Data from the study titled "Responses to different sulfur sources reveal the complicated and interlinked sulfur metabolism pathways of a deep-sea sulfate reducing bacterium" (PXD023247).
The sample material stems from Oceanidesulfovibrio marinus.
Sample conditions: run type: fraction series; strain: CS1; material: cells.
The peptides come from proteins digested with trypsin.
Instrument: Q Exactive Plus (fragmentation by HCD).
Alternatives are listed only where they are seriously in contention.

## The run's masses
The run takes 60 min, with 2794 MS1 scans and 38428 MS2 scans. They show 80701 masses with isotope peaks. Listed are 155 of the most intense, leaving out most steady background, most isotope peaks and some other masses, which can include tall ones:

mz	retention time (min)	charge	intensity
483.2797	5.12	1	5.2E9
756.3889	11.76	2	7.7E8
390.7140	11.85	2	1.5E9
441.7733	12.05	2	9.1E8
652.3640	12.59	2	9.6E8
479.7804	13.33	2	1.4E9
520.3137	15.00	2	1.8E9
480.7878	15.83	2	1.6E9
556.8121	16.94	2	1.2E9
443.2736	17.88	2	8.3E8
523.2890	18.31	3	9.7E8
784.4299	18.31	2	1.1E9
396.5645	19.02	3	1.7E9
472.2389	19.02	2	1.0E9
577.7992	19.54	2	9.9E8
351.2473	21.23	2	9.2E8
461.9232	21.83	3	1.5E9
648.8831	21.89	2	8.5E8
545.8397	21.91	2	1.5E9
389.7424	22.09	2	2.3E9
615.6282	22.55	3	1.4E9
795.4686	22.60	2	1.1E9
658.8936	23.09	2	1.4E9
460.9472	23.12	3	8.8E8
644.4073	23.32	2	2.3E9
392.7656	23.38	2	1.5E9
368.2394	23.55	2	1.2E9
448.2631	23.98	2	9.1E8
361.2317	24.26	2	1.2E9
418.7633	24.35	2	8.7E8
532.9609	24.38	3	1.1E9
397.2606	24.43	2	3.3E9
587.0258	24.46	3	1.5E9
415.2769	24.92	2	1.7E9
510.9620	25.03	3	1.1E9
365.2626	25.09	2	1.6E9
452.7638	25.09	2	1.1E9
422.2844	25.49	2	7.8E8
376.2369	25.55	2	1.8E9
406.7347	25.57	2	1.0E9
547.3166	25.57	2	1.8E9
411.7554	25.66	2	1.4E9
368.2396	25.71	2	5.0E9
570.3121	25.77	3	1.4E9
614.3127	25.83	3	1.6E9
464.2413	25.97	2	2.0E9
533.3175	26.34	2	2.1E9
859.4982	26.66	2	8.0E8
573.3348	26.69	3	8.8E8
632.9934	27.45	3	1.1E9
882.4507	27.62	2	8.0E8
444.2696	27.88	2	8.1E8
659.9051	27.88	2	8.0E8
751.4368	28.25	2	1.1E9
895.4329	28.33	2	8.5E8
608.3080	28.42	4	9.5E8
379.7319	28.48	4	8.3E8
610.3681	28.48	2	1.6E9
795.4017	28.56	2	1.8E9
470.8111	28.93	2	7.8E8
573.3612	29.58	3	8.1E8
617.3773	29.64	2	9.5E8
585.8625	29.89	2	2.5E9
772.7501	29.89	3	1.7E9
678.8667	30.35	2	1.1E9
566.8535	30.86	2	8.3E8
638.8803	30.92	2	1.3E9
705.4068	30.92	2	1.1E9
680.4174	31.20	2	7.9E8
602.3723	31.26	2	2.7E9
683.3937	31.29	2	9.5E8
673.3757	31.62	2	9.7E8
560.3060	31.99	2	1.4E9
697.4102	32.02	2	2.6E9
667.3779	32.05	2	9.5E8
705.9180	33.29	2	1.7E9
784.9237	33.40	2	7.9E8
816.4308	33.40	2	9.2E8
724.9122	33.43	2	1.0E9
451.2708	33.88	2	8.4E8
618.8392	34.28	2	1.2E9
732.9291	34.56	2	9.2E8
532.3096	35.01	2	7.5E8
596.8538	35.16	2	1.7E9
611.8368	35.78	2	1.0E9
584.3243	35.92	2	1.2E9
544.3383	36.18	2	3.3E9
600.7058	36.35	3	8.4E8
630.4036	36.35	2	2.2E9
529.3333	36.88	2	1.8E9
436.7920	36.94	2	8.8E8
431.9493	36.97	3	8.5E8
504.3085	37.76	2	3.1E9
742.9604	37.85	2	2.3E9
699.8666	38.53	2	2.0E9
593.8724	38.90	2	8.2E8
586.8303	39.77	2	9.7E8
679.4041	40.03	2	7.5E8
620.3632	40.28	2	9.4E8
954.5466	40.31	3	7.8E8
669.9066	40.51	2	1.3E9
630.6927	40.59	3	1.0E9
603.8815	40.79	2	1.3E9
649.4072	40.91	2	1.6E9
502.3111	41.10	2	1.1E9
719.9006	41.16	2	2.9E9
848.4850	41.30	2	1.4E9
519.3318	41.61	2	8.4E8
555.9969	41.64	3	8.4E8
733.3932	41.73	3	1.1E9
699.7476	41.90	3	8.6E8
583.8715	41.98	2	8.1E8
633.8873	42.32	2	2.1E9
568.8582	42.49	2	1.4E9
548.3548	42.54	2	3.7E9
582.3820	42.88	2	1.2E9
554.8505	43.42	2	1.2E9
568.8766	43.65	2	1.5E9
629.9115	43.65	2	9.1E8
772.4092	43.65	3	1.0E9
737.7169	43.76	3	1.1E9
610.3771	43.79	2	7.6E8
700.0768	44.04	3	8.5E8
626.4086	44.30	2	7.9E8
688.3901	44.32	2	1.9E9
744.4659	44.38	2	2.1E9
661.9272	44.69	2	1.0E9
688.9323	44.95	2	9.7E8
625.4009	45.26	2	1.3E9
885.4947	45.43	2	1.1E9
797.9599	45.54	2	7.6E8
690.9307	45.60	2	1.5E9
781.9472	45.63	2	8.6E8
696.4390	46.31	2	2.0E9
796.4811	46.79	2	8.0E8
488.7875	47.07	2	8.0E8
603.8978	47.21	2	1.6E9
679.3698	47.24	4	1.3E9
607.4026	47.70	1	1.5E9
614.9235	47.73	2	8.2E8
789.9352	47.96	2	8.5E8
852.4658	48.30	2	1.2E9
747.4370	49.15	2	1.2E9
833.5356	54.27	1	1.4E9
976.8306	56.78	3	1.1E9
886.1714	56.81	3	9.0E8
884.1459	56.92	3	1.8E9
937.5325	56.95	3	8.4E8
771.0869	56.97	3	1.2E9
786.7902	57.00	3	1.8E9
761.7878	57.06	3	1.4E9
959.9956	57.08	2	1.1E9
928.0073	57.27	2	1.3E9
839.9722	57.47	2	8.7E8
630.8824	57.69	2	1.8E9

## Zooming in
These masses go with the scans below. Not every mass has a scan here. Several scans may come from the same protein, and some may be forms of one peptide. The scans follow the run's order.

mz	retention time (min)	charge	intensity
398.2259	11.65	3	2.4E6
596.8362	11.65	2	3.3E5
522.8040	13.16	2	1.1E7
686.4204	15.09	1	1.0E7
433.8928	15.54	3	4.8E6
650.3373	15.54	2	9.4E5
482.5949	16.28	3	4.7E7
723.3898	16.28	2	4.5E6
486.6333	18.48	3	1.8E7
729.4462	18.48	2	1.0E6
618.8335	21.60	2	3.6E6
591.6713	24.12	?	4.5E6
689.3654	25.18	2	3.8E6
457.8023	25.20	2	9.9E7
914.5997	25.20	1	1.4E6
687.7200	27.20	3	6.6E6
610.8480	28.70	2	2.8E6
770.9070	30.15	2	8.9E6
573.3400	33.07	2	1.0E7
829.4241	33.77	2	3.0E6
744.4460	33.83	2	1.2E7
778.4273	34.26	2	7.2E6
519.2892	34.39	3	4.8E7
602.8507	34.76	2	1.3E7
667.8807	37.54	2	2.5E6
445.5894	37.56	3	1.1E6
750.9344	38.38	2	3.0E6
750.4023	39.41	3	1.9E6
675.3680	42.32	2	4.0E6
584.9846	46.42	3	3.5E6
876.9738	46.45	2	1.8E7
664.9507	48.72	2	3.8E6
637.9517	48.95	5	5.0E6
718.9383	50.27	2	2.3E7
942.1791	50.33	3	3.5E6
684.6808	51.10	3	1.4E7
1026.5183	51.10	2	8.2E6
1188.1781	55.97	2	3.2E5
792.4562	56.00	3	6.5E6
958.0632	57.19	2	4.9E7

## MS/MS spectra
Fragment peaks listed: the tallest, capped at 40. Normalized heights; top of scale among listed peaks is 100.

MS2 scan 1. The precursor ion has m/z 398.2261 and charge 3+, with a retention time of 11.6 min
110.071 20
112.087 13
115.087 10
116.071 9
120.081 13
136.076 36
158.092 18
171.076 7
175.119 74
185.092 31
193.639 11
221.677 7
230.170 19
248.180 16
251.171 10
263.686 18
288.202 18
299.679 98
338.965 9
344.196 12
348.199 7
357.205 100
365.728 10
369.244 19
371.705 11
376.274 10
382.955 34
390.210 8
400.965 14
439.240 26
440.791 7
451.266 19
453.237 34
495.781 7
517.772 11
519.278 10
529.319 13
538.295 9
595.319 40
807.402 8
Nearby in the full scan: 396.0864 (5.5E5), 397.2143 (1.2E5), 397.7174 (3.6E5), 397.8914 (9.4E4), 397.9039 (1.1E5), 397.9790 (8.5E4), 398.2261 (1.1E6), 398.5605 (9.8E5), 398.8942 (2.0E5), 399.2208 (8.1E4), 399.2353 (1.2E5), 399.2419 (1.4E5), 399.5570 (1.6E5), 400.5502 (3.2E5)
Match: (+229.16)-RPDGSYIR
Probability correct: 0.99
Source protein: Large ribosomal subunit protein uL14 (rplN, A0A6P1ZDW1)
What each peak is: 112.087: immonium R-NH3; 136.076: immonium Y; 158.092: y1-NH3; 175.119: y1; 193.639: b1(2+); 230.170: tag ion; 288.202: y2; 299.679: b3(2+); 371.705: b5(2+); 451.266: y3; 453.237: b6(2+); 538.295: y4; 595.319: y5; 807.402: y7

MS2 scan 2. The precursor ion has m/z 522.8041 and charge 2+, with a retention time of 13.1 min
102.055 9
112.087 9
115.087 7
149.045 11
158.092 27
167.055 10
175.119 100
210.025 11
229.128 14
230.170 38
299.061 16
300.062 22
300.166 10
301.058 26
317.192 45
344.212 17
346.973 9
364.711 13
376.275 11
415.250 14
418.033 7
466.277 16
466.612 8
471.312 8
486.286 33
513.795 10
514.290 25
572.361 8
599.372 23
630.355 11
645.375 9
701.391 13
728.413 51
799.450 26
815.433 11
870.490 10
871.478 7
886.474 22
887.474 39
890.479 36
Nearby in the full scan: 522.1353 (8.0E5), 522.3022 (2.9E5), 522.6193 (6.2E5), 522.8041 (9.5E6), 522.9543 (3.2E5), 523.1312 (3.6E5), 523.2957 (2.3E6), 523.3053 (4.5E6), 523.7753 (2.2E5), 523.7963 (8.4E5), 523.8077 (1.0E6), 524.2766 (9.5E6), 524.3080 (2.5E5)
Match: (+229.16)-NAAIEAAR
Probability correct: 0.99
Source protein: Methyl-accepting chemotaxis protein (E8L03_18995, A0ABX6NKY2)
What each peak is: 102.055: immonium E; 112.087: immonium R-NH3; 158.092: y1-NH3; 175.119: y1; 229.128: y2-NH3; 230.170: tag ion; 300.166: y3-NH3; 317.192: y3; 344.212: b1; 415.250: b2; 486.286: b3; 513.795: p-H2O(2+); 514.290: p-NH3(2+); 599.372: b4; 630.355: y6; 701.391: y7; 728.413: b5; 799.450: b6; 870.490: b7

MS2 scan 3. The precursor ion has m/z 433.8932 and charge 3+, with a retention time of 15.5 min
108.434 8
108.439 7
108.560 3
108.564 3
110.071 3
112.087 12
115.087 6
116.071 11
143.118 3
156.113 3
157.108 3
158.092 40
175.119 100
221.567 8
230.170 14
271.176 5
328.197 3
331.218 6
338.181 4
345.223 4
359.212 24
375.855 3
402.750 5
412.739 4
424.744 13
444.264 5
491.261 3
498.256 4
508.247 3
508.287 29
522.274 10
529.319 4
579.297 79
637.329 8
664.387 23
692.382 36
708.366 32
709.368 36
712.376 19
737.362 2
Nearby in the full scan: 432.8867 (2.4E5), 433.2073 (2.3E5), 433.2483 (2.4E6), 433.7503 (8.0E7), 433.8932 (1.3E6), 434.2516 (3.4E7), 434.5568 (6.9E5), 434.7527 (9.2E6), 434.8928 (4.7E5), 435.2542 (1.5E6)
Match: (+229.16)-VDQTEWHR
Probability correct: 0.80
Source protein: Single-stranded DNA-binding protein (DQK91_13305, A0A6P1ZJ08), if the peptide is right
What each peak is: 110.071: immonium H; 112.087: immonium R-NH3; 157.108: y1-H2O; 158.092: y1-NH3; 175.119: y1; 230.170: tag ion; 444.264: b2; 498.256: y3

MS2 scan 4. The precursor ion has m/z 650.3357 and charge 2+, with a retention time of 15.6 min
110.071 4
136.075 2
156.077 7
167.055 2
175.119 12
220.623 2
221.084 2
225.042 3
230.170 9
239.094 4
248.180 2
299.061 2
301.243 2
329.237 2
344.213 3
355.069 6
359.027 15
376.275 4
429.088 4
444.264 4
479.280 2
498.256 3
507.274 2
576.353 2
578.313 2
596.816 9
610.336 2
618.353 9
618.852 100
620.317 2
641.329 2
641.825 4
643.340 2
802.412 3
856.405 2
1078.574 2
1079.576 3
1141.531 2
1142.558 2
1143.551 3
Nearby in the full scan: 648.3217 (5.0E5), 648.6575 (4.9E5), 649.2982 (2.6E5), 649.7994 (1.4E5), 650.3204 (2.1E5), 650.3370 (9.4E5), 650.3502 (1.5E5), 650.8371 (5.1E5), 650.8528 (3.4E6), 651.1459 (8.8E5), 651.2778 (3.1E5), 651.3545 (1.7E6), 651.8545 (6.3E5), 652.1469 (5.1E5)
Match: (+229.16)-VDQTEWHR
Probability correct: 0.98
Source protein: Single-stranded DNA-binding protein (DQK91_13305, A0A6P1ZJ08)
What each peak is: 110.071: immonium H; 175.119: y1; 230.170: tag ion; 301.243: a1; 329.237: b1; 444.264: b2; 498.256: y3; 641.329: p-H2O(2+); 641.825: p-NH3(2+); 802.412: b5; 856.405: y6

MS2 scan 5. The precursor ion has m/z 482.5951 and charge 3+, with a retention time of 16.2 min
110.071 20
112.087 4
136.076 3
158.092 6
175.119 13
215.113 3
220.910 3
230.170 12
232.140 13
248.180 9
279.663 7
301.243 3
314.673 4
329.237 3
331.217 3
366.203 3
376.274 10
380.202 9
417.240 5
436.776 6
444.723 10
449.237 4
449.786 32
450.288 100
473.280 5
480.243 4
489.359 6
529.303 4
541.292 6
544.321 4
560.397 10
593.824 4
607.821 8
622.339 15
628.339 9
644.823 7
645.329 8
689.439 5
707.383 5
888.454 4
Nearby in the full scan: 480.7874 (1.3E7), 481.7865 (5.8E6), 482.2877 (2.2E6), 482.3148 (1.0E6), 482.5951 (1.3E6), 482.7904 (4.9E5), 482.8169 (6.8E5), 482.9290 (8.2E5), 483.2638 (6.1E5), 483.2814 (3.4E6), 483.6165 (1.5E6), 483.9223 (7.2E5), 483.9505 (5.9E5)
Match: (+229.16)-GDRPYPGLEGR
Probability correct: 0.90
Source protein: Phosphoribosyltransferase (E8L03_08765, A0ABX6NEH8)
What each peak is: 112.087: immonium R-NH3; 136.076: immonium Y; 158.092: y1-NH3; 175.119: y1; 215.113: y2-NH3; 230.170: tag ion; 232.140: y2; 279.663: b3(2+); 314.673: y6(2+); 449.237: b6-H2O(2+); 541.292: b3-NH3; 607.821: b9(2+); 628.339: y6; 888.454: y8

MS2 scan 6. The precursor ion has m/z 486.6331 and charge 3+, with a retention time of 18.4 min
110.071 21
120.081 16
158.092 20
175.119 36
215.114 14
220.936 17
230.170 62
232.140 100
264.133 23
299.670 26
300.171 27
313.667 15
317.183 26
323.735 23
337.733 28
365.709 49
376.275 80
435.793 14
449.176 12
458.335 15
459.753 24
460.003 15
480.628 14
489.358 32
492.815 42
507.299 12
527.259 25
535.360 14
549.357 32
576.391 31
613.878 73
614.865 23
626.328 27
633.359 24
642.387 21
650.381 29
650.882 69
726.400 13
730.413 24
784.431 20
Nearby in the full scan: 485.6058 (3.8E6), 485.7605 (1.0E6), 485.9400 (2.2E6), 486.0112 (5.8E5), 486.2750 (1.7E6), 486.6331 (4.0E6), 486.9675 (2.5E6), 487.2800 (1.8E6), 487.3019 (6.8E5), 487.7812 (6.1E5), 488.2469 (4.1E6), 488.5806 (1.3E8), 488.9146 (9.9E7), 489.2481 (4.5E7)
Match: (+229.16)-SK(+229.16)PVNLEGR
Probability correct: 0.99
Source protein: EAL domain-containing protein (E8L03_15820, A0ABX6NI41)
What each peak is: 158.092: y1-NH3; 175.119: y1; 215.114: y2-NH3; 230.170: tag ion; 232.140: y2; 337.733: b2(2+); 435.793: b4(2+); 480.628: p-H2O(3+); 492.815: b5(2+); 549.357: b6(2+); 613.878: b7(2+); 642.387: b8(2+); 784.431: y7

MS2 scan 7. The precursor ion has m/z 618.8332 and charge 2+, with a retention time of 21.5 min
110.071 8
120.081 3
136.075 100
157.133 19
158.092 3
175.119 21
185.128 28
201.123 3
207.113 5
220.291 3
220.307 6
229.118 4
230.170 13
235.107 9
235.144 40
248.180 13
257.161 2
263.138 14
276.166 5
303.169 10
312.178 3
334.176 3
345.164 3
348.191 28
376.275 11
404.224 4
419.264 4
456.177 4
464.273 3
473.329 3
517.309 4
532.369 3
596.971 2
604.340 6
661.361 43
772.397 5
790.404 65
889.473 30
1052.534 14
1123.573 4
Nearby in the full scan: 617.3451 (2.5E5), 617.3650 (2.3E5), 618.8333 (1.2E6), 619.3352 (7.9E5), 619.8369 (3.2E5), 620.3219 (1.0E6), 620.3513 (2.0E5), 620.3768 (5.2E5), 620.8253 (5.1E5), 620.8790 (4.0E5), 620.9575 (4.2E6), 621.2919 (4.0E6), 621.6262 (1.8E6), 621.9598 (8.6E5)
Match: LAYVEGSLQTR
Probability correct: 0.99
Source protein: Single-stranded DNA-binding protein (DQK91_13305, A0A6P1ZJ08)
What each peak is: 136.075: immonium Y; 157.133: a2; 158.092: y1-NH3; 175.119: y1; 185.128: b2; 201.123: internal-SL; 207.113: internal-AY-CO; 229.118: internal-VE; 235.107: internal-AY; 235.144: internal-YV-CO; 263.138: internal-YV; 276.166: y2; 334.176: internal-AYV; 348.191: b3; 404.224: y3; 517.309: y4; 604.340: y5; 661.361: y6; 772.397: y7-H2O; 790.404: y7; 889.473: y8; 1052.534: y9; 1123.573: y10

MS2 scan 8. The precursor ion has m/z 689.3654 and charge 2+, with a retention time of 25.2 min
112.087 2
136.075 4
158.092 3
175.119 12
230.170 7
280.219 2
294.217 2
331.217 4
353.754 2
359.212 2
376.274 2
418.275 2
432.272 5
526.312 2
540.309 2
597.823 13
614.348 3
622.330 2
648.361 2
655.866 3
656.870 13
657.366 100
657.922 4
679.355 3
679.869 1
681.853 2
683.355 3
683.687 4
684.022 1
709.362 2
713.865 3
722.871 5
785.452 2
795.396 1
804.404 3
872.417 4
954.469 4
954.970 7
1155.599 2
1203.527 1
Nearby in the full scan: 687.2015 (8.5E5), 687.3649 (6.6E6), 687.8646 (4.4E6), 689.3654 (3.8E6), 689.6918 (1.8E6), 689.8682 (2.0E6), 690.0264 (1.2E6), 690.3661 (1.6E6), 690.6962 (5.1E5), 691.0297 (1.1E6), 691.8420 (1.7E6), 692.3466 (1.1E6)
Match: (+229.16)-EM(+15.99)SPGTLLER
Probability correct: 0.90
Source protein: DNA 3'-5' helicase (DQK91_10835, A0A6P1ZFX8)
What each peak is: 112.087: immonium R-NH3; 158.092: y1-NH3; 175.119: y1; 230.170: tag ion; 331.217: a1; 359.212: b1; 614.348: y5-NH3; 657.366: p-CH4SO(2+); 683.355: b5-CH4SO; 785.452: y7

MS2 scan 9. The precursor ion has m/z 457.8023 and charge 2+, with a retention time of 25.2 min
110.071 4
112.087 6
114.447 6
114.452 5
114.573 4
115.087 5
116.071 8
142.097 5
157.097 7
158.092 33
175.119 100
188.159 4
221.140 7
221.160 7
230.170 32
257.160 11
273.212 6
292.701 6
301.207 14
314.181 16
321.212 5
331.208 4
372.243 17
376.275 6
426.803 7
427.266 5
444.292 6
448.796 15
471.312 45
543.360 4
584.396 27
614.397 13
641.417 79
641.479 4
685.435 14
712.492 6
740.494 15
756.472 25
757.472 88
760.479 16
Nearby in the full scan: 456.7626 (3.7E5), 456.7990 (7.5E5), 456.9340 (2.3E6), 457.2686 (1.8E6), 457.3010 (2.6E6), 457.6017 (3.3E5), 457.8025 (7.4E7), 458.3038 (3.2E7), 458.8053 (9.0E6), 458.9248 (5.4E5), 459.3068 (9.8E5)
Match: (+229.16)-AAVLGVR
Probability correct: 0.99
Source protein: Phosphoribosyltransferase (E8L03_08765, A0ABX6NEH8)
What each peak is: 112.087: immonium R-NH3; 157.097: internal-GV; 158.092: y1-NH3; 175.119: y1; 230.170: tag ion; 257.160: y2-NH3; 273.212: a1; 301.207: b1; 314.181: y3-NH3; 331.208: y3; 372.243: b2; 427.266: y4-NH3; 444.292: y4; 448.796: p-H2O(2+); 471.312: b3; 543.360: y5; 584.396: b4; 614.397: y6; 641.417: b5

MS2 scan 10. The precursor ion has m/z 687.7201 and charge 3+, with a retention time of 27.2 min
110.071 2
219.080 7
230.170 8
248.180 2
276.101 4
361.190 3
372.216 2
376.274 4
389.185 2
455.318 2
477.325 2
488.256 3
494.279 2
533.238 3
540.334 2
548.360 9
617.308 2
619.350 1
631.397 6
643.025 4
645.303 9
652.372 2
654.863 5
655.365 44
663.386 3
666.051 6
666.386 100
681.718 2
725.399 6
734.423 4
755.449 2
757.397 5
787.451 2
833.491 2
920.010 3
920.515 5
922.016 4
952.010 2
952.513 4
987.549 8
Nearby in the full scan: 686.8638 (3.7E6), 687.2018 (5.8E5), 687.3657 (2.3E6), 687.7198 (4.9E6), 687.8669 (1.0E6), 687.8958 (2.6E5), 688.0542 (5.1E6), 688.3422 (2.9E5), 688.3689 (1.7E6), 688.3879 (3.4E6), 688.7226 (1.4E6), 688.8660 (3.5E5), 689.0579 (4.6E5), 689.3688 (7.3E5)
Match: (+229.16)-EEVRPM(+15.99)LQVADATK(+229.16)
Probability correct: 0.99
Source protein: SAM-dependent methyltransferase (DQK91_07725, A0A6P1ZKL2)
What each peak is: 230.170: tag ion; 372.216: b4(2+); 376.274: y1; 389.185: internal-M(+15.99)LQ; 477.325: y2; 488.256: b2; 548.360: y3; 655.365: b9-H2O(2+); 663.386: y4; 666.386: p-CH4SO(3+); 681.718: p-H2O(3+); 734.423: y5; 755.449: y12-CH4SO(2+); 757.397: b11(2+); 787.451: y12(2+); 833.491: y6

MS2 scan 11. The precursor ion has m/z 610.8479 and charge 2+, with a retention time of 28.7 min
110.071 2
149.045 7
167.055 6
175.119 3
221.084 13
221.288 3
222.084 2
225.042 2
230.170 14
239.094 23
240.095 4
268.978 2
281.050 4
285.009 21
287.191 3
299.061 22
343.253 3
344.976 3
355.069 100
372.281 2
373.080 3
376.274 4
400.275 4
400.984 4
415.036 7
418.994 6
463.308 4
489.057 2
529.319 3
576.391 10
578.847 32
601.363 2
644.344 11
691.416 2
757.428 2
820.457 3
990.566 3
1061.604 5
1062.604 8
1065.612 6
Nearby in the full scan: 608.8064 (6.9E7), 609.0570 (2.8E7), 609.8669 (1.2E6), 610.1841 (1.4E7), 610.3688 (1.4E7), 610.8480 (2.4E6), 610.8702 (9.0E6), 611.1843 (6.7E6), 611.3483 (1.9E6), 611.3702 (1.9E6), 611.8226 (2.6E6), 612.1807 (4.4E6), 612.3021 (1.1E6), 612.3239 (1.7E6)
Match: (+229.16)-LLVGTGM(+15.99)ER
Probability correct: 0.90
Source protein: tRNA (Adenosine(37)-N6)-threonylcarbamoyltransferase complex dimerization subunit type 1 TsaB (tsaB, A0ABX6NEX6)
What each peak is: 175.119: y1; 230.170: tag ion; 343.253: b1; 578.847: p-CH4SO(2+)
Probable co-eluting peptide: (+229.16)-GIEDLSK(+229.16), 2+, precursor 610.37. Ions: 376.274: y1; 400.275: b2; 463.308: y2; 529.319: b3; 576.391: y3; 644.344: b4; 691.416: y4; 757.428: b5; 820.457: y5

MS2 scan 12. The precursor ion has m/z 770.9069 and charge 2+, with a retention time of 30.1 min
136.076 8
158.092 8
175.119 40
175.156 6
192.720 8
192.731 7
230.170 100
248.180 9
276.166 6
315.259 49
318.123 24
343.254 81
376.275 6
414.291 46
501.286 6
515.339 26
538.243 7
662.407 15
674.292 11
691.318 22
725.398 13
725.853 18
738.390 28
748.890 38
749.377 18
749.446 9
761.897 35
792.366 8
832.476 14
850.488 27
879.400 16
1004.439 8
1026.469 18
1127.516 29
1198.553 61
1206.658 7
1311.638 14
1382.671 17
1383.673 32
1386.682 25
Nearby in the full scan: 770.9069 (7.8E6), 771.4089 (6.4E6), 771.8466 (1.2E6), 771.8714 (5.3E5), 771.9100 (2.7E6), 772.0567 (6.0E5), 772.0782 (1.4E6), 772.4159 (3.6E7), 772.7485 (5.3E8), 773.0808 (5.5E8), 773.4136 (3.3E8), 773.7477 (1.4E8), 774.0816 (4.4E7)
Match: (+229.16)-IATFSTPTSAC(+57.02)R
Probability correct: 0.99
Source protein: Serine/threonine-protein phosphatase (DQK91_09485, A0A6P1ZGJ1)
What each peak is: 158.092: y1-NH3; 175.119: y1; 230.170: tag ion; 315.259: a1; 318.123: y2-NH3; 343.254: b1; 414.291: b2; 515.339: b3; 662.407: b4; 674.292: y6-NH3; 691.318: y6; 749.446: b5; 761.897: p-H2O(2+); 792.366: y7; 832.476: b6-H2O; 850.488: b6; 879.400: y8; 1026.469: y9; 1127.516: y10; 1198.553: y11; 1206.658: b10

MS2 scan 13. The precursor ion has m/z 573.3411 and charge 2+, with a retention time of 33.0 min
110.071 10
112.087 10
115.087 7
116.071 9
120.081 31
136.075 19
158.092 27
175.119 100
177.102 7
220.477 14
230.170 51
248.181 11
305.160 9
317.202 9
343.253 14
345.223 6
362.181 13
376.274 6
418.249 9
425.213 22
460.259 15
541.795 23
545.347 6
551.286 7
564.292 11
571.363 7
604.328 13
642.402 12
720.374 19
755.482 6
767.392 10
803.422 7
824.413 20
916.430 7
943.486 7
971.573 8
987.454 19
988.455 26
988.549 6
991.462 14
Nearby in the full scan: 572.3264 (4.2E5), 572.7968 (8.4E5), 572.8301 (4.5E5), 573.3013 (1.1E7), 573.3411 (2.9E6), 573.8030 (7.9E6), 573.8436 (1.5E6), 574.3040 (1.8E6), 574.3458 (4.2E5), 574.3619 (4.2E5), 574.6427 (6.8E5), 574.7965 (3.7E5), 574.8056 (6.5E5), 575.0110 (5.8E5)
Match: (+229.16)-LVEAITDR
Probability correct: 0.98
Source protein: Methyl-accepting chemotaxis protein (E8L03_18995, A0ABX6NKY2)
What each peak is: 112.087: immonium R-NH3; 158.092: y1-NH3; 175.119: y1; 230.170: tag ion; 343.253: b1; 571.363: b3; 642.402: b4; 755.482: b5; 803.422: y7

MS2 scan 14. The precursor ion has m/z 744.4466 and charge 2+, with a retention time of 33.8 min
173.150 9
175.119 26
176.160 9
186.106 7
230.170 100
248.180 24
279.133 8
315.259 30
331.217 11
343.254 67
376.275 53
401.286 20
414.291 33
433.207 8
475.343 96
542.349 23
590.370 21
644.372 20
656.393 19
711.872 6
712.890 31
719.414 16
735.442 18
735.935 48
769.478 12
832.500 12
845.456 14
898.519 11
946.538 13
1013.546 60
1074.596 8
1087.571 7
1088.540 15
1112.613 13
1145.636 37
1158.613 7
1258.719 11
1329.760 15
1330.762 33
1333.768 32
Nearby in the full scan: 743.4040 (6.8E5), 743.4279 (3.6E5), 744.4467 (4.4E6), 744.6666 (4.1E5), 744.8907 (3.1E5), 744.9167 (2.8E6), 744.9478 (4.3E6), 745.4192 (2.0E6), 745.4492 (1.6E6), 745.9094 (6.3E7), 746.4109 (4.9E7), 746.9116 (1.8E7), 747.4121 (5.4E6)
Match: (+229.16)-IAQNLEDVK(+229.16)
Probability correct: 0.99
Source protein: Methyl-accepting chemotaxis protein (E8L03_18995, A0ABX6NKY2)
What each peak is: 230.170: tag ion; 315.259: a1; 343.254: b1; 376.275: y1; 414.291: b2; 475.343: y2; 542.349: b3; 590.370: y3; 656.393: b4; 719.414: y4; 735.442: p-H2O(2+); 735.935: p-NH3(2+); 769.478: b5; 832.500: y5; 898.519: b6; 946.538: y6; 1013.546: b7; 1074.596: y7; 1112.613: b8; 1145.636: y8

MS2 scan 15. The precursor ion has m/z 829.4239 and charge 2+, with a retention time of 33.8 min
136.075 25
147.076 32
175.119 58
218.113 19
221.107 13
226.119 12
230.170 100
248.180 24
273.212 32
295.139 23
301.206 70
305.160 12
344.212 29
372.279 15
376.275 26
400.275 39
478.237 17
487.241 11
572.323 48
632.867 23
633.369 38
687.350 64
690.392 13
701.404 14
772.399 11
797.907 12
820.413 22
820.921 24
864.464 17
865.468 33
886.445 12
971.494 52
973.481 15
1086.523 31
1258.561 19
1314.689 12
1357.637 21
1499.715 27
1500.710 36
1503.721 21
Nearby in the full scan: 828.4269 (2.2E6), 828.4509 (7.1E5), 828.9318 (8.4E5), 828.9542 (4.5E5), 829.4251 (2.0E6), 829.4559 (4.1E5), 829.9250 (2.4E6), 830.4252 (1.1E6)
Match: (+229.16)-AVGDDAQSIYSFR
Probability correct: 0.99
Source protein: DNA 3'-5' helicase (DQK91_10835, A0A6P1ZFX8)
What each peak is: 136.075: immonium Y; 175.119: y1; 230.170: tag ion; 273.212: a1; 301.206: b1; 305.160: y2-NH3; 372.279: a2; 400.275: b2; 572.323: b4; 687.350: b5; 772.399: y6; 820.413: p-H2O(2+); 820.921: p-H2O(2+)+i; 886.445: b7; 971.494: y8; 973.481: b8; 1086.523: y9; 1258.561: y11; 1357.637: y12

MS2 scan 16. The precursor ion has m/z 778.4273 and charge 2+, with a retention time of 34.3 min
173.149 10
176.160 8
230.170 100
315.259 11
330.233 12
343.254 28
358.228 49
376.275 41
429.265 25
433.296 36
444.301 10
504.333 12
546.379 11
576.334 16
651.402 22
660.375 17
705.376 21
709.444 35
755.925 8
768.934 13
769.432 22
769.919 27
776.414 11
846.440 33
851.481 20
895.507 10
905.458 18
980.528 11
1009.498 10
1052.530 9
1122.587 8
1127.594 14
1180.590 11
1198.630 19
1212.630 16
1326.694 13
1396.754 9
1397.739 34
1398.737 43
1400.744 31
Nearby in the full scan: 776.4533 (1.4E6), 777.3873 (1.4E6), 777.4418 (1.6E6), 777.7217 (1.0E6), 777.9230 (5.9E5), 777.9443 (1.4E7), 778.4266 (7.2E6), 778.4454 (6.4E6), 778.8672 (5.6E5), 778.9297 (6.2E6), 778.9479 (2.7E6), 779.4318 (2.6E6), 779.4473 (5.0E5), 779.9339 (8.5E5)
Match: (+229.16)-QAFEAEFQK(+229.16)
Probability correct: 0.99
Source protein: Methyl-accepting chemotaxis protein (E8L03_18995, A0ABX6NKY2)
What each peak is: 230.170: tag ion; 330.233: a1; 358.228: b1; 376.275: y1; 429.265: b2; 504.333: y2; 576.334: b3; 651.402: y3; 705.376: b4; 769.919: p-NH3(2+); 776.414: b5; 851.481: y5; 905.458: b6; 980.528: y6; 1052.530: b7; 1127.594: y7; 1180.590: b8; 1198.630: y8

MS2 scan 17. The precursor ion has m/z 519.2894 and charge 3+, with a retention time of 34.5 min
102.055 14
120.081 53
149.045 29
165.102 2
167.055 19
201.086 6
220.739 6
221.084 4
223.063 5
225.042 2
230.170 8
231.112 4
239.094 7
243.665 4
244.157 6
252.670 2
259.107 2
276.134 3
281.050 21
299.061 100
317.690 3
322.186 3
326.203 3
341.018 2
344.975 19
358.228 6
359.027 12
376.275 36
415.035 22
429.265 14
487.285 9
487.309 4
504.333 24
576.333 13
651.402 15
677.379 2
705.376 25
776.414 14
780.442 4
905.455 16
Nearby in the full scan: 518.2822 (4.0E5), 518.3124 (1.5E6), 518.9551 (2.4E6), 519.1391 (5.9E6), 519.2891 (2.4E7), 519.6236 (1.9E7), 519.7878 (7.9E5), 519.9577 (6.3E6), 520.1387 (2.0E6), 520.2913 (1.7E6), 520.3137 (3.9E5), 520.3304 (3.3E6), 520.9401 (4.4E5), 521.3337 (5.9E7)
Same neutral mass as scan 16, in a different charge state and at about the same time. Recurring here: that scan's b2, b3, b4, b5, b6, y1, y2 and y3.
Match: (+229.16)-QAFEAEFQK(+229.16)
Probability correct: 0.99
Source protein: Methyl-accepting chemotaxis protein (E8L03_18995, A0ABX6NKY2)
What each peak is: 102.055: immonium E; 120.081: immonium F; 201.086: internal-EA; 230.170: tag ion; 244.157: y2-NH3(2+); 252.670: y2(2+); 276.134: internal-FQ; 317.690: y3-NH3(2+); 326.203: y3(2+); 358.228: b1; 376.275: y1; 429.265: b2; 487.309: y2-NH3; 504.333: y2; 576.333: b3; 651.402: y3; 677.379: a4; 705.376: b4; 776.414: b5; 780.442: y4; 905.455: b6

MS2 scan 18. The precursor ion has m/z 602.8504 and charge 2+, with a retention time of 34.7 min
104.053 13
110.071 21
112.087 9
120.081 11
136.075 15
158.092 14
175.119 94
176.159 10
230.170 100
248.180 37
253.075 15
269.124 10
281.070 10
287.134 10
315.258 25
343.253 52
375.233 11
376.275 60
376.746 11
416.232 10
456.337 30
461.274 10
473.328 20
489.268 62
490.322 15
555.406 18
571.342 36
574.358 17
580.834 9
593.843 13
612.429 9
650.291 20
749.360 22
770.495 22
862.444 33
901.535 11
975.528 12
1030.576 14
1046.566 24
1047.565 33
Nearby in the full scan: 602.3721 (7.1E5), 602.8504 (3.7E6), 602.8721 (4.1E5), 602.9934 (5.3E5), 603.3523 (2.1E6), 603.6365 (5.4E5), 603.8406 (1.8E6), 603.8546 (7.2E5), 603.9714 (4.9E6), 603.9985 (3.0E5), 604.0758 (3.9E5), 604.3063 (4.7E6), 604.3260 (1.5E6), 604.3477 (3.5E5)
Match: (+229.16)-LLVGTGMER
Probability correct: 0.99
Source protein: tRNA (Adenosine(37)-N6)-threonylcarbamoyltransferase complex dimerization subunit type 1 TsaB (tsaB, A0ABX6NEX6)
What each peak is: 104.053: immonium M; 112.087: immonium R-NH3; 158.092: y1-NH3; 175.119: y1; 230.170: tag ion; 287.134: y2-NH3; 315.258: a1; 343.253: b1; 456.337: b2; 555.406: b3; 593.843: p-H2O(2+); 612.429: b4; 650.291: y6; 749.360: y7; 770.495: b6; 862.444: y8; 901.535: b7; 1030.576: b8

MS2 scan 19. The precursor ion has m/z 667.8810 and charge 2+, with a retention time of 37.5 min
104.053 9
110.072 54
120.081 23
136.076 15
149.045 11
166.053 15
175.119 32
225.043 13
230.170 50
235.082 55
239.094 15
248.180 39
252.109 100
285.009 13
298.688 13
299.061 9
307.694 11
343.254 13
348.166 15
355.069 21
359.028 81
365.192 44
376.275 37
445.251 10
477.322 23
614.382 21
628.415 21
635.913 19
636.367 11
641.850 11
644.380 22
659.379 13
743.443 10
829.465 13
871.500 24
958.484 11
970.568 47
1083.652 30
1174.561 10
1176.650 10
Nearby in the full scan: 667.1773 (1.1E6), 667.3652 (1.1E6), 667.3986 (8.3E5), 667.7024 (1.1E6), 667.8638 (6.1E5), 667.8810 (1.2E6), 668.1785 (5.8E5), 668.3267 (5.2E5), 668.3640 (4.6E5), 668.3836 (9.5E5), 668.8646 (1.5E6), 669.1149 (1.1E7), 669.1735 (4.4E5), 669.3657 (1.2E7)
Match: NHLVQDILNLR
Probability correct: 0.99
Source protein: Methyl-accepting chemotaxis protein (E8L03_18995, A0ABX6NKY2)
What each peak is: 110.072: immonium H; 175.119: y1; 235.082: b2-NH3; 252.109: b2; 348.166: b3-NH3; 365.192: b3; 628.415: y5; 743.443: y6; 871.500: y7; 970.568: y8; 1083.652: y9

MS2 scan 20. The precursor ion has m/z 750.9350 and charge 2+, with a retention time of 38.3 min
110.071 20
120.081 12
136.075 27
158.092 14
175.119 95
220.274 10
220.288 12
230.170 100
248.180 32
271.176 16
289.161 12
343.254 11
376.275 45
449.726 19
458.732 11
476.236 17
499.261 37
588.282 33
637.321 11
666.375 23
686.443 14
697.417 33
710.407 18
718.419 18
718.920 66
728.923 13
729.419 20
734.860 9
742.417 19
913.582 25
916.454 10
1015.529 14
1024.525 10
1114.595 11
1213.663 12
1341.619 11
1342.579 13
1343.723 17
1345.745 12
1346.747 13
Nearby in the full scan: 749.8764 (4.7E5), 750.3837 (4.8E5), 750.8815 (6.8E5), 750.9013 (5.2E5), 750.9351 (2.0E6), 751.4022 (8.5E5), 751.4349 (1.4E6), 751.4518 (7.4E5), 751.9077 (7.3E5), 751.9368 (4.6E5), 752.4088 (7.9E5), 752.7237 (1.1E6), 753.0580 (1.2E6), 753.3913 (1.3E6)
Match: (+229.16)-GGEDNITVVVLR
Probability correct: 0.99
Source protein: Serine/threonine-protein phosphatase (DQK91_09485, A0A6P1ZGJ1)
What each peak is: 158.092: y1-NH3; 175.119: y1; 230.170: tag ion; 271.176: y2-NH3; 588.282: b4; 742.417: p-NH3(2+); 913.582: y8; 916.454: b7; 1015.529: b8; 1114.595: b9; 1213.663: b10

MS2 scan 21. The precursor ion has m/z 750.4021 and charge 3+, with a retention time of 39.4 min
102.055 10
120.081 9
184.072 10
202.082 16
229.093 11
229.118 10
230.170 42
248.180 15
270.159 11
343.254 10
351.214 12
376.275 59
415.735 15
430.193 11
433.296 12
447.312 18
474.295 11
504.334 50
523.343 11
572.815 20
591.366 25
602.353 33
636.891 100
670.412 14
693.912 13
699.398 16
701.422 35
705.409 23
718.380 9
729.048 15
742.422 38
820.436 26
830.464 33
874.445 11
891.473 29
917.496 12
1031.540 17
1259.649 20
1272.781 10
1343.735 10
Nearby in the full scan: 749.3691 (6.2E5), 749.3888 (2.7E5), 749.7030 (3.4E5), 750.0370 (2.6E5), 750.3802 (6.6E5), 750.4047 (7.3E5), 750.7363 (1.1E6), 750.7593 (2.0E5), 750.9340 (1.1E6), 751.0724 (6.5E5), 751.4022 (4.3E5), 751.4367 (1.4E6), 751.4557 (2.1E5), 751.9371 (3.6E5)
Match: (+229.16)-MIQVESNLDVADNSGAK(+229.16)
Probability correct: 0.98
Source protein: Large ribosomal subunit protein uL14 (rplN, A0A6P1ZDW1)
What each peak is: 102.055: immonium E; 184.072: internal-SN-H2O; 202.082: internal-SN; 229.118: internal-VE; 230.170: tag ion; 376.275: y1; 430.193: internal-VESN; 447.312: y2; 474.295: b2; 504.334: y3; 591.366: y4; 602.353: b3; 701.422: b4; 705.409: y5; 820.436: y6; 830.464: b5; 874.445: y7-NH3; 891.473: y7; 917.496: b6; 1031.540: b7; 1259.649: b9

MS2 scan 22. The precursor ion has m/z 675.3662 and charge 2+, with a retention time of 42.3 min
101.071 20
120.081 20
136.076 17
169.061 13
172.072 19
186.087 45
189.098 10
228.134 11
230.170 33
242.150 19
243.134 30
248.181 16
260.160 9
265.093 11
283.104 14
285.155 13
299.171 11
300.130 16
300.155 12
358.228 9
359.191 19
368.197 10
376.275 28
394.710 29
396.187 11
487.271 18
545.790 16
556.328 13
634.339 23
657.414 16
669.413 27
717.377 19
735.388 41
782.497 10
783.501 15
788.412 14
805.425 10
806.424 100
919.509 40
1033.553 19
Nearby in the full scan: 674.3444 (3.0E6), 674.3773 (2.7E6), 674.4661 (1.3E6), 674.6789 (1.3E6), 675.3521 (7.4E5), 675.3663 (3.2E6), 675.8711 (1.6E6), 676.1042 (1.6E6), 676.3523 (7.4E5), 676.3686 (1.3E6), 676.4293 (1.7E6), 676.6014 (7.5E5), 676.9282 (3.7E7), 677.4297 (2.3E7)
Match: (+229.16)-QEFTALNGQL
Probability correct: 0.99
Source protein: Methyl-accepting chemotaxis protein (E8L03_18995, A0ABX6NKY2)
What each peak is: 101.071: immonium Q; 120.081: immonium F; 172.072: internal-NG; 186.087: internal-GQ; 228.134: internal-LN; 230.170: tag ion; 242.150: y2-H2O; 243.134: y2-NH3; 260.160: y2; 285.155: internal-LNG; 299.171: y3-H2O; 300.130: internal-NGQ; 300.155: y3-NH3; 358.228: b1; 487.271: b2; 634.339: b3; 717.377: b4-H2O; 735.388: b4; 788.412: b5-H2O; 806.424: b5; 919.509: b6; 1033.553: b7

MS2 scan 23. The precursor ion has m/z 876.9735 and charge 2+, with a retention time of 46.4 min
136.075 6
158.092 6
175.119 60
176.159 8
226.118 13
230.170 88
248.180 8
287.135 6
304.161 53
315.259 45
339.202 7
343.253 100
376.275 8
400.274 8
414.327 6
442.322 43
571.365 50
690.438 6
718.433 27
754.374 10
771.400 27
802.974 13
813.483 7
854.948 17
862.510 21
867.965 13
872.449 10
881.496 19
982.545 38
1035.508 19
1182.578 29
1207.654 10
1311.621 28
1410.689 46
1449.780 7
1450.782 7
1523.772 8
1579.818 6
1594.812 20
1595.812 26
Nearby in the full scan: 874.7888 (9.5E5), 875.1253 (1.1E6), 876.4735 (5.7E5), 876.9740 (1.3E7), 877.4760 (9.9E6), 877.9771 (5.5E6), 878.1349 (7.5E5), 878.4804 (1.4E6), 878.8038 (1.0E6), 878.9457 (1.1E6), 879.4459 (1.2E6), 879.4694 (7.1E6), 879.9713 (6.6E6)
Match: (+229.16)-IVEFYTPQLEER
Probability correct: 0.99
Source protein: DNA 3'-5' helicase (DQK91_10835, A0A6P1ZFX8)
What each peak is: 136.075: immonium Y; 158.092: y1-NH3; 175.119: y1; 226.118: internal-PQ; 230.170: tag ion; 287.135: y2-NH3; 304.161: y2; 315.259: a1; 339.202: internal-PQL; 343.253: b1; 414.327: a2; 442.322: b2; 571.365: b3; 690.438: a4; 718.433: b4; 754.374: y6-NH3; 771.400: y6; 867.965: p-H2O(2+); 872.449: y7; 881.496: b5; 982.545: b6; 1035.508: y8; 1182.578: y9; 1207.654: b8; 1311.621: y10; 1410.689: y11; 1449.780: b10; 1450.782: b10+i

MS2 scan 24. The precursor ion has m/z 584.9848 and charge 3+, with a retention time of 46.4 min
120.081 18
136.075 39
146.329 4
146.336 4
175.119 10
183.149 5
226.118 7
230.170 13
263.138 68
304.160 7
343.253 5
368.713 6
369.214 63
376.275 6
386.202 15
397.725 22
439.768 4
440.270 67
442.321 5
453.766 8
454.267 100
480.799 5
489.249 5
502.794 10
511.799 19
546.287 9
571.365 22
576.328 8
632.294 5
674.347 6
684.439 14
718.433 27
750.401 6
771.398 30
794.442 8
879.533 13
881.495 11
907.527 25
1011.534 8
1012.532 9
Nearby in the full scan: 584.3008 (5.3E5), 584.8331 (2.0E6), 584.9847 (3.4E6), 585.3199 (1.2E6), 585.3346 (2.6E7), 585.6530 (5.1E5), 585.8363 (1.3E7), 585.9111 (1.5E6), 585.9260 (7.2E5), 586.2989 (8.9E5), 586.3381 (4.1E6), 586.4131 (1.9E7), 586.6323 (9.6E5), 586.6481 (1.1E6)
The same neutral mass as scan 23, at another charge and at about the same time. The peaks in common include scan 23's b1, b2, b3, b4, b5, y1, y2 and y6.
Match: (+229.16)-IVEFYTPQLEER
Probability correct: 0.99
Source protein: DNA 3'-5' helicase (DQK91_10835, A0A6P1ZFX8)
What each peak is: 120.081: immonium F; 136.075: immonium Y; 175.119: y1; 230.170: tag ion; 304.160: y2; 343.253: b1; 386.202: y6(2+); 442.321: b2; 546.287: y4; 571.365: b3; 674.347: y5; 718.433: b4; 771.398: y6; 881.495: b5

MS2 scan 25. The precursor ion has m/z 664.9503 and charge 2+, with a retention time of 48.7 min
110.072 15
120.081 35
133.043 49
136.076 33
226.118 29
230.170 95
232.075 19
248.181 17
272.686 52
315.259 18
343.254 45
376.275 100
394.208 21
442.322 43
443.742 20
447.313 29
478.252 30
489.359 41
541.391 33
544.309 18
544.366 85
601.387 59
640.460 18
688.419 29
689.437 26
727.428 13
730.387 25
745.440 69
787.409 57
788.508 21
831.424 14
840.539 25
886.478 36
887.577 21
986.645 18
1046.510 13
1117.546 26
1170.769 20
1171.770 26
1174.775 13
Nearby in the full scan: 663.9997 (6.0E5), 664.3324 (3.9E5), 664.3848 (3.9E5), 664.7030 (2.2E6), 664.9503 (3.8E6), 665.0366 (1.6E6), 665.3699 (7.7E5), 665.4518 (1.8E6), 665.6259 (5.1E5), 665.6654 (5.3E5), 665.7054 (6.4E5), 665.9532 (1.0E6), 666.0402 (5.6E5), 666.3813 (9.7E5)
Match: (+229.16)-LVVVAELK(+229.16)
Probability correct: 0.99
Source protein: EAL domain-containing protein (E8L03_15820, A0ABX6NI41)
What each peak is: 230.170: tag ion; 315.259: a1; 343.254: b1; 376.275: y1; 442.322: b2; 489.359: y2; 541.391: b3; 640.460: b4; 689.437: y4; 788.508: y5; 840.539: b6; 887.577: y6; 986.645: y7

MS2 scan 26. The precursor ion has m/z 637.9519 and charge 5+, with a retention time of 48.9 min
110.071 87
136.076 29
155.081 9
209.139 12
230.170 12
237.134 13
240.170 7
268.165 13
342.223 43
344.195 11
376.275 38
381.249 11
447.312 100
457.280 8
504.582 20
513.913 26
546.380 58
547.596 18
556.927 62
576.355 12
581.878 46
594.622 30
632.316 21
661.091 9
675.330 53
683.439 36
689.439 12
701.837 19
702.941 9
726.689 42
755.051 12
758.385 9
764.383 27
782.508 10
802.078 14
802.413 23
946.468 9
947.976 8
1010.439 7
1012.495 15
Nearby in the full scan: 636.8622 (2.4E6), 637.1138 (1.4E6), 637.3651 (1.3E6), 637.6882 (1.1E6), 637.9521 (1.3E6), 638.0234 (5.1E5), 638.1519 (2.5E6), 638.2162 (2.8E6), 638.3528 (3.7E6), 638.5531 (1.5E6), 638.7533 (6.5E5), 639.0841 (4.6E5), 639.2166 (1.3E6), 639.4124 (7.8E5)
Match: unidentified

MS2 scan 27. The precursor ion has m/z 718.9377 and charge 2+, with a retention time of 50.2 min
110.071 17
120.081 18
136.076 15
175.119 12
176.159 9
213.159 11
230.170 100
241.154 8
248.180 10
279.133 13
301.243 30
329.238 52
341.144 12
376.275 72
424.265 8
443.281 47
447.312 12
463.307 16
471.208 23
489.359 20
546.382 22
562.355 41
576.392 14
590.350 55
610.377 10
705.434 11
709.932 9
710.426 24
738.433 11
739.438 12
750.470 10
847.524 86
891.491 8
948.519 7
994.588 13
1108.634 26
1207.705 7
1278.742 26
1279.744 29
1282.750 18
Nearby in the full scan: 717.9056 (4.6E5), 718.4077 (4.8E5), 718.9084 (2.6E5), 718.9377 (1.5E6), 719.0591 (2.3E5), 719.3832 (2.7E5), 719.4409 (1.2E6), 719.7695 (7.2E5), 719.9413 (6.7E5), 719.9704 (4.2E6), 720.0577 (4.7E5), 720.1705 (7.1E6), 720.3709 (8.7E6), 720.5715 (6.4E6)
Match: (+229.16)-VNFPGFGLK(+229.16)
Probability correct: 0.99
Source protein: DNA 3'-5' helicase (DQK91_10835, A0A6P1ZFX8)
What each peak is: 120.081: immonium F; 230.170: tag ion; 301.243: a1; 329.238: b1; 376.275: y1; 424.265: y6(2+); 443.281: b2; 489.359: y2; 546.382: y3; 562.355: a3; 590.350: b3; 709.932: p-H2O(2+); 710.426: p-NH3(2+); 750.470: y5; 847.524: y6; 891.491: b6; 948.519: b7; 994.588: y7; 1108.634: y8

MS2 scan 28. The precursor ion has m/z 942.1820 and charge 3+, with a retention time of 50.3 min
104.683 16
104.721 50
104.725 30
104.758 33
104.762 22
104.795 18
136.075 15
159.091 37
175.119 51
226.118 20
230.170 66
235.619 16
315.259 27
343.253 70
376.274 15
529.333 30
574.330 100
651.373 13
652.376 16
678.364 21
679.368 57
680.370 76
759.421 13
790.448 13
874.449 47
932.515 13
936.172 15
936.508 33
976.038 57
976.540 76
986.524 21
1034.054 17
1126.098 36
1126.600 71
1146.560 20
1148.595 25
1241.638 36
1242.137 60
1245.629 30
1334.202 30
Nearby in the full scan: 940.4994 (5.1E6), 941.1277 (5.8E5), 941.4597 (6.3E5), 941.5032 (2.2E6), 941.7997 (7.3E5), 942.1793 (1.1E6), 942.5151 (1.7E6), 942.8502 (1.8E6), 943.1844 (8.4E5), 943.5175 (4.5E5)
Match: (+229.16)-LWTEDSGGAVPQIVRPLSDLSQAR
Probability correct: 0.90
Source protein: DNA 3'-5' helicase (DQK91_10835, A0A6P1ZFX8)
What each peak is: 159.091: immonium W; 175.119: y1; 226.118: internal-PQ; 230.170: tag ion; 315.259: a1; 343.253: b1; 529.333: b2; 574.330: y5; 759.421: b4; 790.448: y14(2+); 874.449: b5; 932.515: y18(2+); 936.172: p-H2O(3+); 936.508: p-NH3(3+); 976.038: y19(2+); 976.540: y19(2+)+i; 986.524: y9; 1126.098: b19(2+); 1126.600: b19(2+)+i; 1146.560: b9; 1148.595: y22(2+); 1241.638: y23(2+); 1242.137: y23(2+)+i; 1245.629: b10

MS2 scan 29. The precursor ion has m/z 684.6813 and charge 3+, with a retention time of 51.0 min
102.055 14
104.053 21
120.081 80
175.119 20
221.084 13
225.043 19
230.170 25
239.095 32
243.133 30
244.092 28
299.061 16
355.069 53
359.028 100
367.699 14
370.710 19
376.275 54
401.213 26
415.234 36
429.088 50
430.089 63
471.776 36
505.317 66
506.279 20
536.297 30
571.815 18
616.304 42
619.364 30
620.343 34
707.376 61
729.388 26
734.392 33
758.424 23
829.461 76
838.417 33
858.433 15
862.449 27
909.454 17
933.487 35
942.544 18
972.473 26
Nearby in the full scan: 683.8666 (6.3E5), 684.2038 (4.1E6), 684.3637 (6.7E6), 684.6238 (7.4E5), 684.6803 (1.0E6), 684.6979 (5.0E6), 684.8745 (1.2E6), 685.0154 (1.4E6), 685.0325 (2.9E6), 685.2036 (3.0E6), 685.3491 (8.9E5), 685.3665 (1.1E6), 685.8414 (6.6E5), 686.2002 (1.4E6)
Match: (+229.16)-EFIDQAFNEITNPER
Probability correct: 0.99
Source protein: Methyl-accepting chemotaxis protein (E8L03_18995, A0ABX6NKY2)
What each peak is: 102.055: immonium E; 120.081: immonium F; 175.119: y1; 230.170: tag ion; 401.213: y3; 506.279: b2; 616.304: y5; 619.364: b3; 729.388: y6; 734.392: b4; 858.433: y7; 862.449: b5; 933.487: b6; 972.473: y8

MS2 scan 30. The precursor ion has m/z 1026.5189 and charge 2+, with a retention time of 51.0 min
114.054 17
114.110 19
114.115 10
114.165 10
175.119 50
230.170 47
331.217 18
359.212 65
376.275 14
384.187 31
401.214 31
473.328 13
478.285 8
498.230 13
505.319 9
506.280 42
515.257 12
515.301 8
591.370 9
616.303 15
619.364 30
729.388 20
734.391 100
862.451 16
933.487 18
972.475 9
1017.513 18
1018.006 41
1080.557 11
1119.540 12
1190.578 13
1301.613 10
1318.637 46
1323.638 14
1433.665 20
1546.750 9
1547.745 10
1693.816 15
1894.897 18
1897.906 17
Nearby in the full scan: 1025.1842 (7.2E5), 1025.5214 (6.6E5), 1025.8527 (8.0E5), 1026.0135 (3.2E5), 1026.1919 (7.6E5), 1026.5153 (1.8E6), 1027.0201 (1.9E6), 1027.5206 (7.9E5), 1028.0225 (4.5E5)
The same neutral mass as scan 29, in a different charge state and at about the same time. Shared peaks include that scan's b4, b5, b6, y1, y3, y5, y6 and y8.
Match: (+229.16)-EFIDQAFNEITNPER
Probability correct: 0.99
Source protein: Methyl-accepting chemotaxis protein (E8L03_18995, A0ABX6NKY2)
What each peak is: 175.119: y1; 230.170: tag ion; 331.217: a1; 359.212: b1; 384.187: y3-NH3; 401.214: y3; 478.285: a2; 498.230: y4-NH3; 506.280: b2; 515.257: y4; 591.370: a3; 616.303: y5; 619.364: b3; 729.388: y6; 734.391: b4; 862.451: b5; 933.487: b6; 972.475: y8; 1017.513: p-H2O(2+); 1018.006: p-NH3(2+); 1080.557: b7; 1119.540: y9; 1190.578: y10; 1301.613: y11-NH3; 1318.637: y11; 1323.638: b9; 1433.665: y12; 1546.750: y13; 1547.745: y13+i; 1693.816: y14

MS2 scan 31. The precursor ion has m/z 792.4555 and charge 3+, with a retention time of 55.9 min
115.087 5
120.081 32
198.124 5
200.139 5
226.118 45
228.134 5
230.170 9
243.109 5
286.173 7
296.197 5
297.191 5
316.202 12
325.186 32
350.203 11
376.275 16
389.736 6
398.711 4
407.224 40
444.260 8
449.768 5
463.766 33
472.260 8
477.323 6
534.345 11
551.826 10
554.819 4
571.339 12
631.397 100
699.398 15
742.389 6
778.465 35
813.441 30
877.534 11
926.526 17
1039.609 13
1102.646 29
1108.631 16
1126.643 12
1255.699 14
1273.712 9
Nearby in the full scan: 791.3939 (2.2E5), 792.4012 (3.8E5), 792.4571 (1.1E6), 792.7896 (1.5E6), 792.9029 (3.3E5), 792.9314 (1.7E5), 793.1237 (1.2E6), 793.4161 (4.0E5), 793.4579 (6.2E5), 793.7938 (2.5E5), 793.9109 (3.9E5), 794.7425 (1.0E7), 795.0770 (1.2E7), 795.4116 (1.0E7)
Match: (+229.16)-GANVQNILSFPQVFPGTK(+229.16)
Probability correct: 0.99
Source protein: DNA 3'-5' helicase (DQK91_10835, A0A6P1ZFX8)
What each peak is: 120.081: immonium F; 198.124: internal-PQ-CO; 200.139: internal-VQ-CO; 226.118: internal-PQ; 228.134: internal-VQ; 230.170: tag ion; 243.109: internal-QN; 316.202: y4(2+); 325.186: internal-PQV; 376.275: y1; 389.736: y5(2+); 477.323: y2; 534.345: y3; 551.826: y8(2+); 571.339: b4; 631.397: y4; 699.398: b5; 778.465: y5; 813.441: b6; 877.534: y6; 926.526: b7; 1039.609: b8; 1102.646: y8; 1108.631: b9-H2O; 1126.643: b9; 1255.699: b10-H2O; 1273.712: b10

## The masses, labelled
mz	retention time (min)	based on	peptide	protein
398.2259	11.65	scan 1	(+229.16)-RPDGSYIR	rplN
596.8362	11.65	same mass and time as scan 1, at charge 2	(+229.16)-RPDGSYIR	rplN
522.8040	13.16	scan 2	(+229.16)-NAAIEAAR	Methyl-accepting chemotaxis protein (A0ABX6NKY2)
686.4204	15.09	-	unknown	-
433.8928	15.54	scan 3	(+229.16)-VDQTEWHR (uncertain)	Single-stranded DNA-binding protein (A0A6P1ZJ08), if the peptide is right
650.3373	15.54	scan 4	(+229.16)-VDQTEWHR	Single-stranded DNA-binding protein (A0A6P1ZJ08)
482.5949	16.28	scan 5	(+229.16)-GDRPYPGLEGR	Phosphoribosyltransferase (A0ABX6NEH8)
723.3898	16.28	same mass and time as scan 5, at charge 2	(+229.16)-GDRPYPGLEGR	Phosphoribosyltransferase (A0ABX6NEH8)
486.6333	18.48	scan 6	(+229.16)-SK(+229.16)PVNLEGR	EAL domain-containing protein (A0ABX6NI41)
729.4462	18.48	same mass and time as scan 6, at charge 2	(+229.16)-SK(+229.16)PVNLEGR	EAL domain-containing protein (A0ABX6NI41)
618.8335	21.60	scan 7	LAYVEGSLQTR	Single-stranded DNA-binding protein (A0A6P1ZJ08)
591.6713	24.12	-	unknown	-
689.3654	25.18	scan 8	(+229.16)-EM(+15.99)SPGTLLER	DNA 3'-5' helicase (A0A6P1ZFX8)
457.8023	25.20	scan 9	(+229.16)-AAVLGVR	Phosphoribosyltransferase (A0ABX6NEH8)
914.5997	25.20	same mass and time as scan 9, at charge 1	(+229.16)-AAVLGVR	Phosphoribosyltransferase (A0ABX6NEH8)
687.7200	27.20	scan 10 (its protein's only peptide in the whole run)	(+229.16)-EEVRPM(+15.99)LQVADATK(+229.16)	SAM-dependent methyltransferase (A0A6P1ZKL2) (rests on one peptide)
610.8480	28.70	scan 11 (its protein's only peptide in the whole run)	(+229.16)-LLVGTGM(+15.99)ER	tsaB (rests on one peptide)
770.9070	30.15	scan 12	(+229.16)-IATFSTPTSAC(+57.02)R	Serine/threonine-protein phosphatase (A0A6P1ZGJ1)
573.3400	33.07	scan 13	(+229.16)-LVEAITDR	Methyl-accepting chemotaxis protein (A0ABX6NKY2)
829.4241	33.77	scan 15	(+229.16)-AVGDDAQSIYSFR	DNA 3'-5' helicase (A0A6P1ZFX8)
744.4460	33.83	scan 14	(+229.16)-IAQNLEDVK(+229.16)	Methyl-accepting chemotaxis protein (A0ABX6NKY2)
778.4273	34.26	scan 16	(+229.16)-QAFEAEFQK(+229.16)	Methyl-accepting chemotaxis protein (A0ABX6NKY2)
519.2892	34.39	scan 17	(+229.16)-QAFEAEFQK(+229.16)	Methyl-accepting chemotaxis protein (A0ABX6NKY2)
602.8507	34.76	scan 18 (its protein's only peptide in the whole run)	(+229.16)-LLVGTGMER	tsaB (rests on one peptide)
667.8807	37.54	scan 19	NHLVQDILNLR	Methyl-accepting chemotaxis protein (A0ABX6NKY2)
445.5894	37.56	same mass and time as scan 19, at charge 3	NHLVQDILNLR	Methyl-accepting chemotaxis protein (A0ABX6NKY2)
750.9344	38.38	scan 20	(+229.16)-GGEDNITVVVLR	Serine/threonine-protein phosphatase (A0A6P1ZGJ1)
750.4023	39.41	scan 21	(+229.16)-MIQVESNLDVADNSGAK(+229.16)	rplN
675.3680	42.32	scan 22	(+229.16)-QEFTALNGQL	Methyl-accepting chemotaxis protein (A0ABX6NKY2)
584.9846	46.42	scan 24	(+229.16)-IVEFYTPQLEER	DNA 3'-5' helicase (A0A6P1ZFX8)
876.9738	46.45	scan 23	(+229.16)-IVEFYTPQLEER	DNA 3'-5' helicase (A0A6P1ZFX8)
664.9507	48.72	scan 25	(+229.16)-LVVVAELK(+229.16)	EAL domain-containing protein (A0ABX6NI41)
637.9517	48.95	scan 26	unknown	-
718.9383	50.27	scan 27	(+229.16)-VNFPGFGLK(+229.16)	DNA 3'-5' helicase (A0A6P1ZFX8)
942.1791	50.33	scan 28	(+229.16)-LWTEDSGGAVPQIVRPLSDLSQAR	DNA 3'-5' helicase (A0A6P1ZFX8)
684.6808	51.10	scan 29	(+229.16)-EFIDQAFNEITNPER	Methyl-accepting chemotaxis protein (A0ABX6NKY2)
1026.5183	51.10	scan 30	(+229.16)-EFIDQAFNEITNPER	Methyl-accepting chemotaxis protein (A0ABX6NKY2)
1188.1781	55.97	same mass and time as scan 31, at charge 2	(+229.16)-GANVQNILSFPQVFPGTK(+229.16)	DNA 3'-5' helicase (A0A6P1ZFX8)
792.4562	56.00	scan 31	(+229.16)-GANVQNILSFPQVFPGTK(+229.16)	DNA 3'-5' helicase (A0A6P1ZFX8)
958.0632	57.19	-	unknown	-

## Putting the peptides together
- Scans 1 and 21: 2 peptides of Large ribosomal subunit protein uL14 (rplN, A0A6P1ZDW1). These scans cover residues 1-17 and 71-78 of its 122 residues.
- Scans 2, 13, 14, 16, 17, 19, 22, 29 and 30: 7 peptides of Methyl-accepting chemotaxis protein (E8L03_18995, A0ABX6NKY2). These scans cover residues 76-84, 87-101, 130-140, 198-207, 240-247, 262-270 and 474-481 of its 659 residues.
- Scans 4 and 7: 2 peptides of Single-stranded DNA-binding protein (DQK91_13305, A0A6P1ZJ08). These scans cover residues 48-55 and 75-85 of its 173 residues. Scan 3 may belong here too.
- Scans 5 and 9: 2 peptides of Phosphoribosyltransferase (E8L03_08765, A0ABX6NEH8). These scans cover residues 114-124 and 141-147 of its 210 residues.
- Scans 6 and 25: 2 peptides of EAL domain-containing protein (E8L03_15820, A0ABX6NI41). These scans cover residues 194-202 and 277-284 of its 407 residues.
- Scans 8, 15, 23, 24, 27, 28 and 31: 6 peptides of DNA 3'-5' helicase (DQK91_10835, A0A6P1ZFX8). These scans cover residues 251-281, 314-337, 466-487 and 706-714 of its 726 residues.
- Scans 12 and 20: 2 peptides of Serine/threonine-protein phosphatase (DQK91_09485, A0A6P1ZGJ1). These scans cover residues 202-213 and 223-234 of its 236 residues.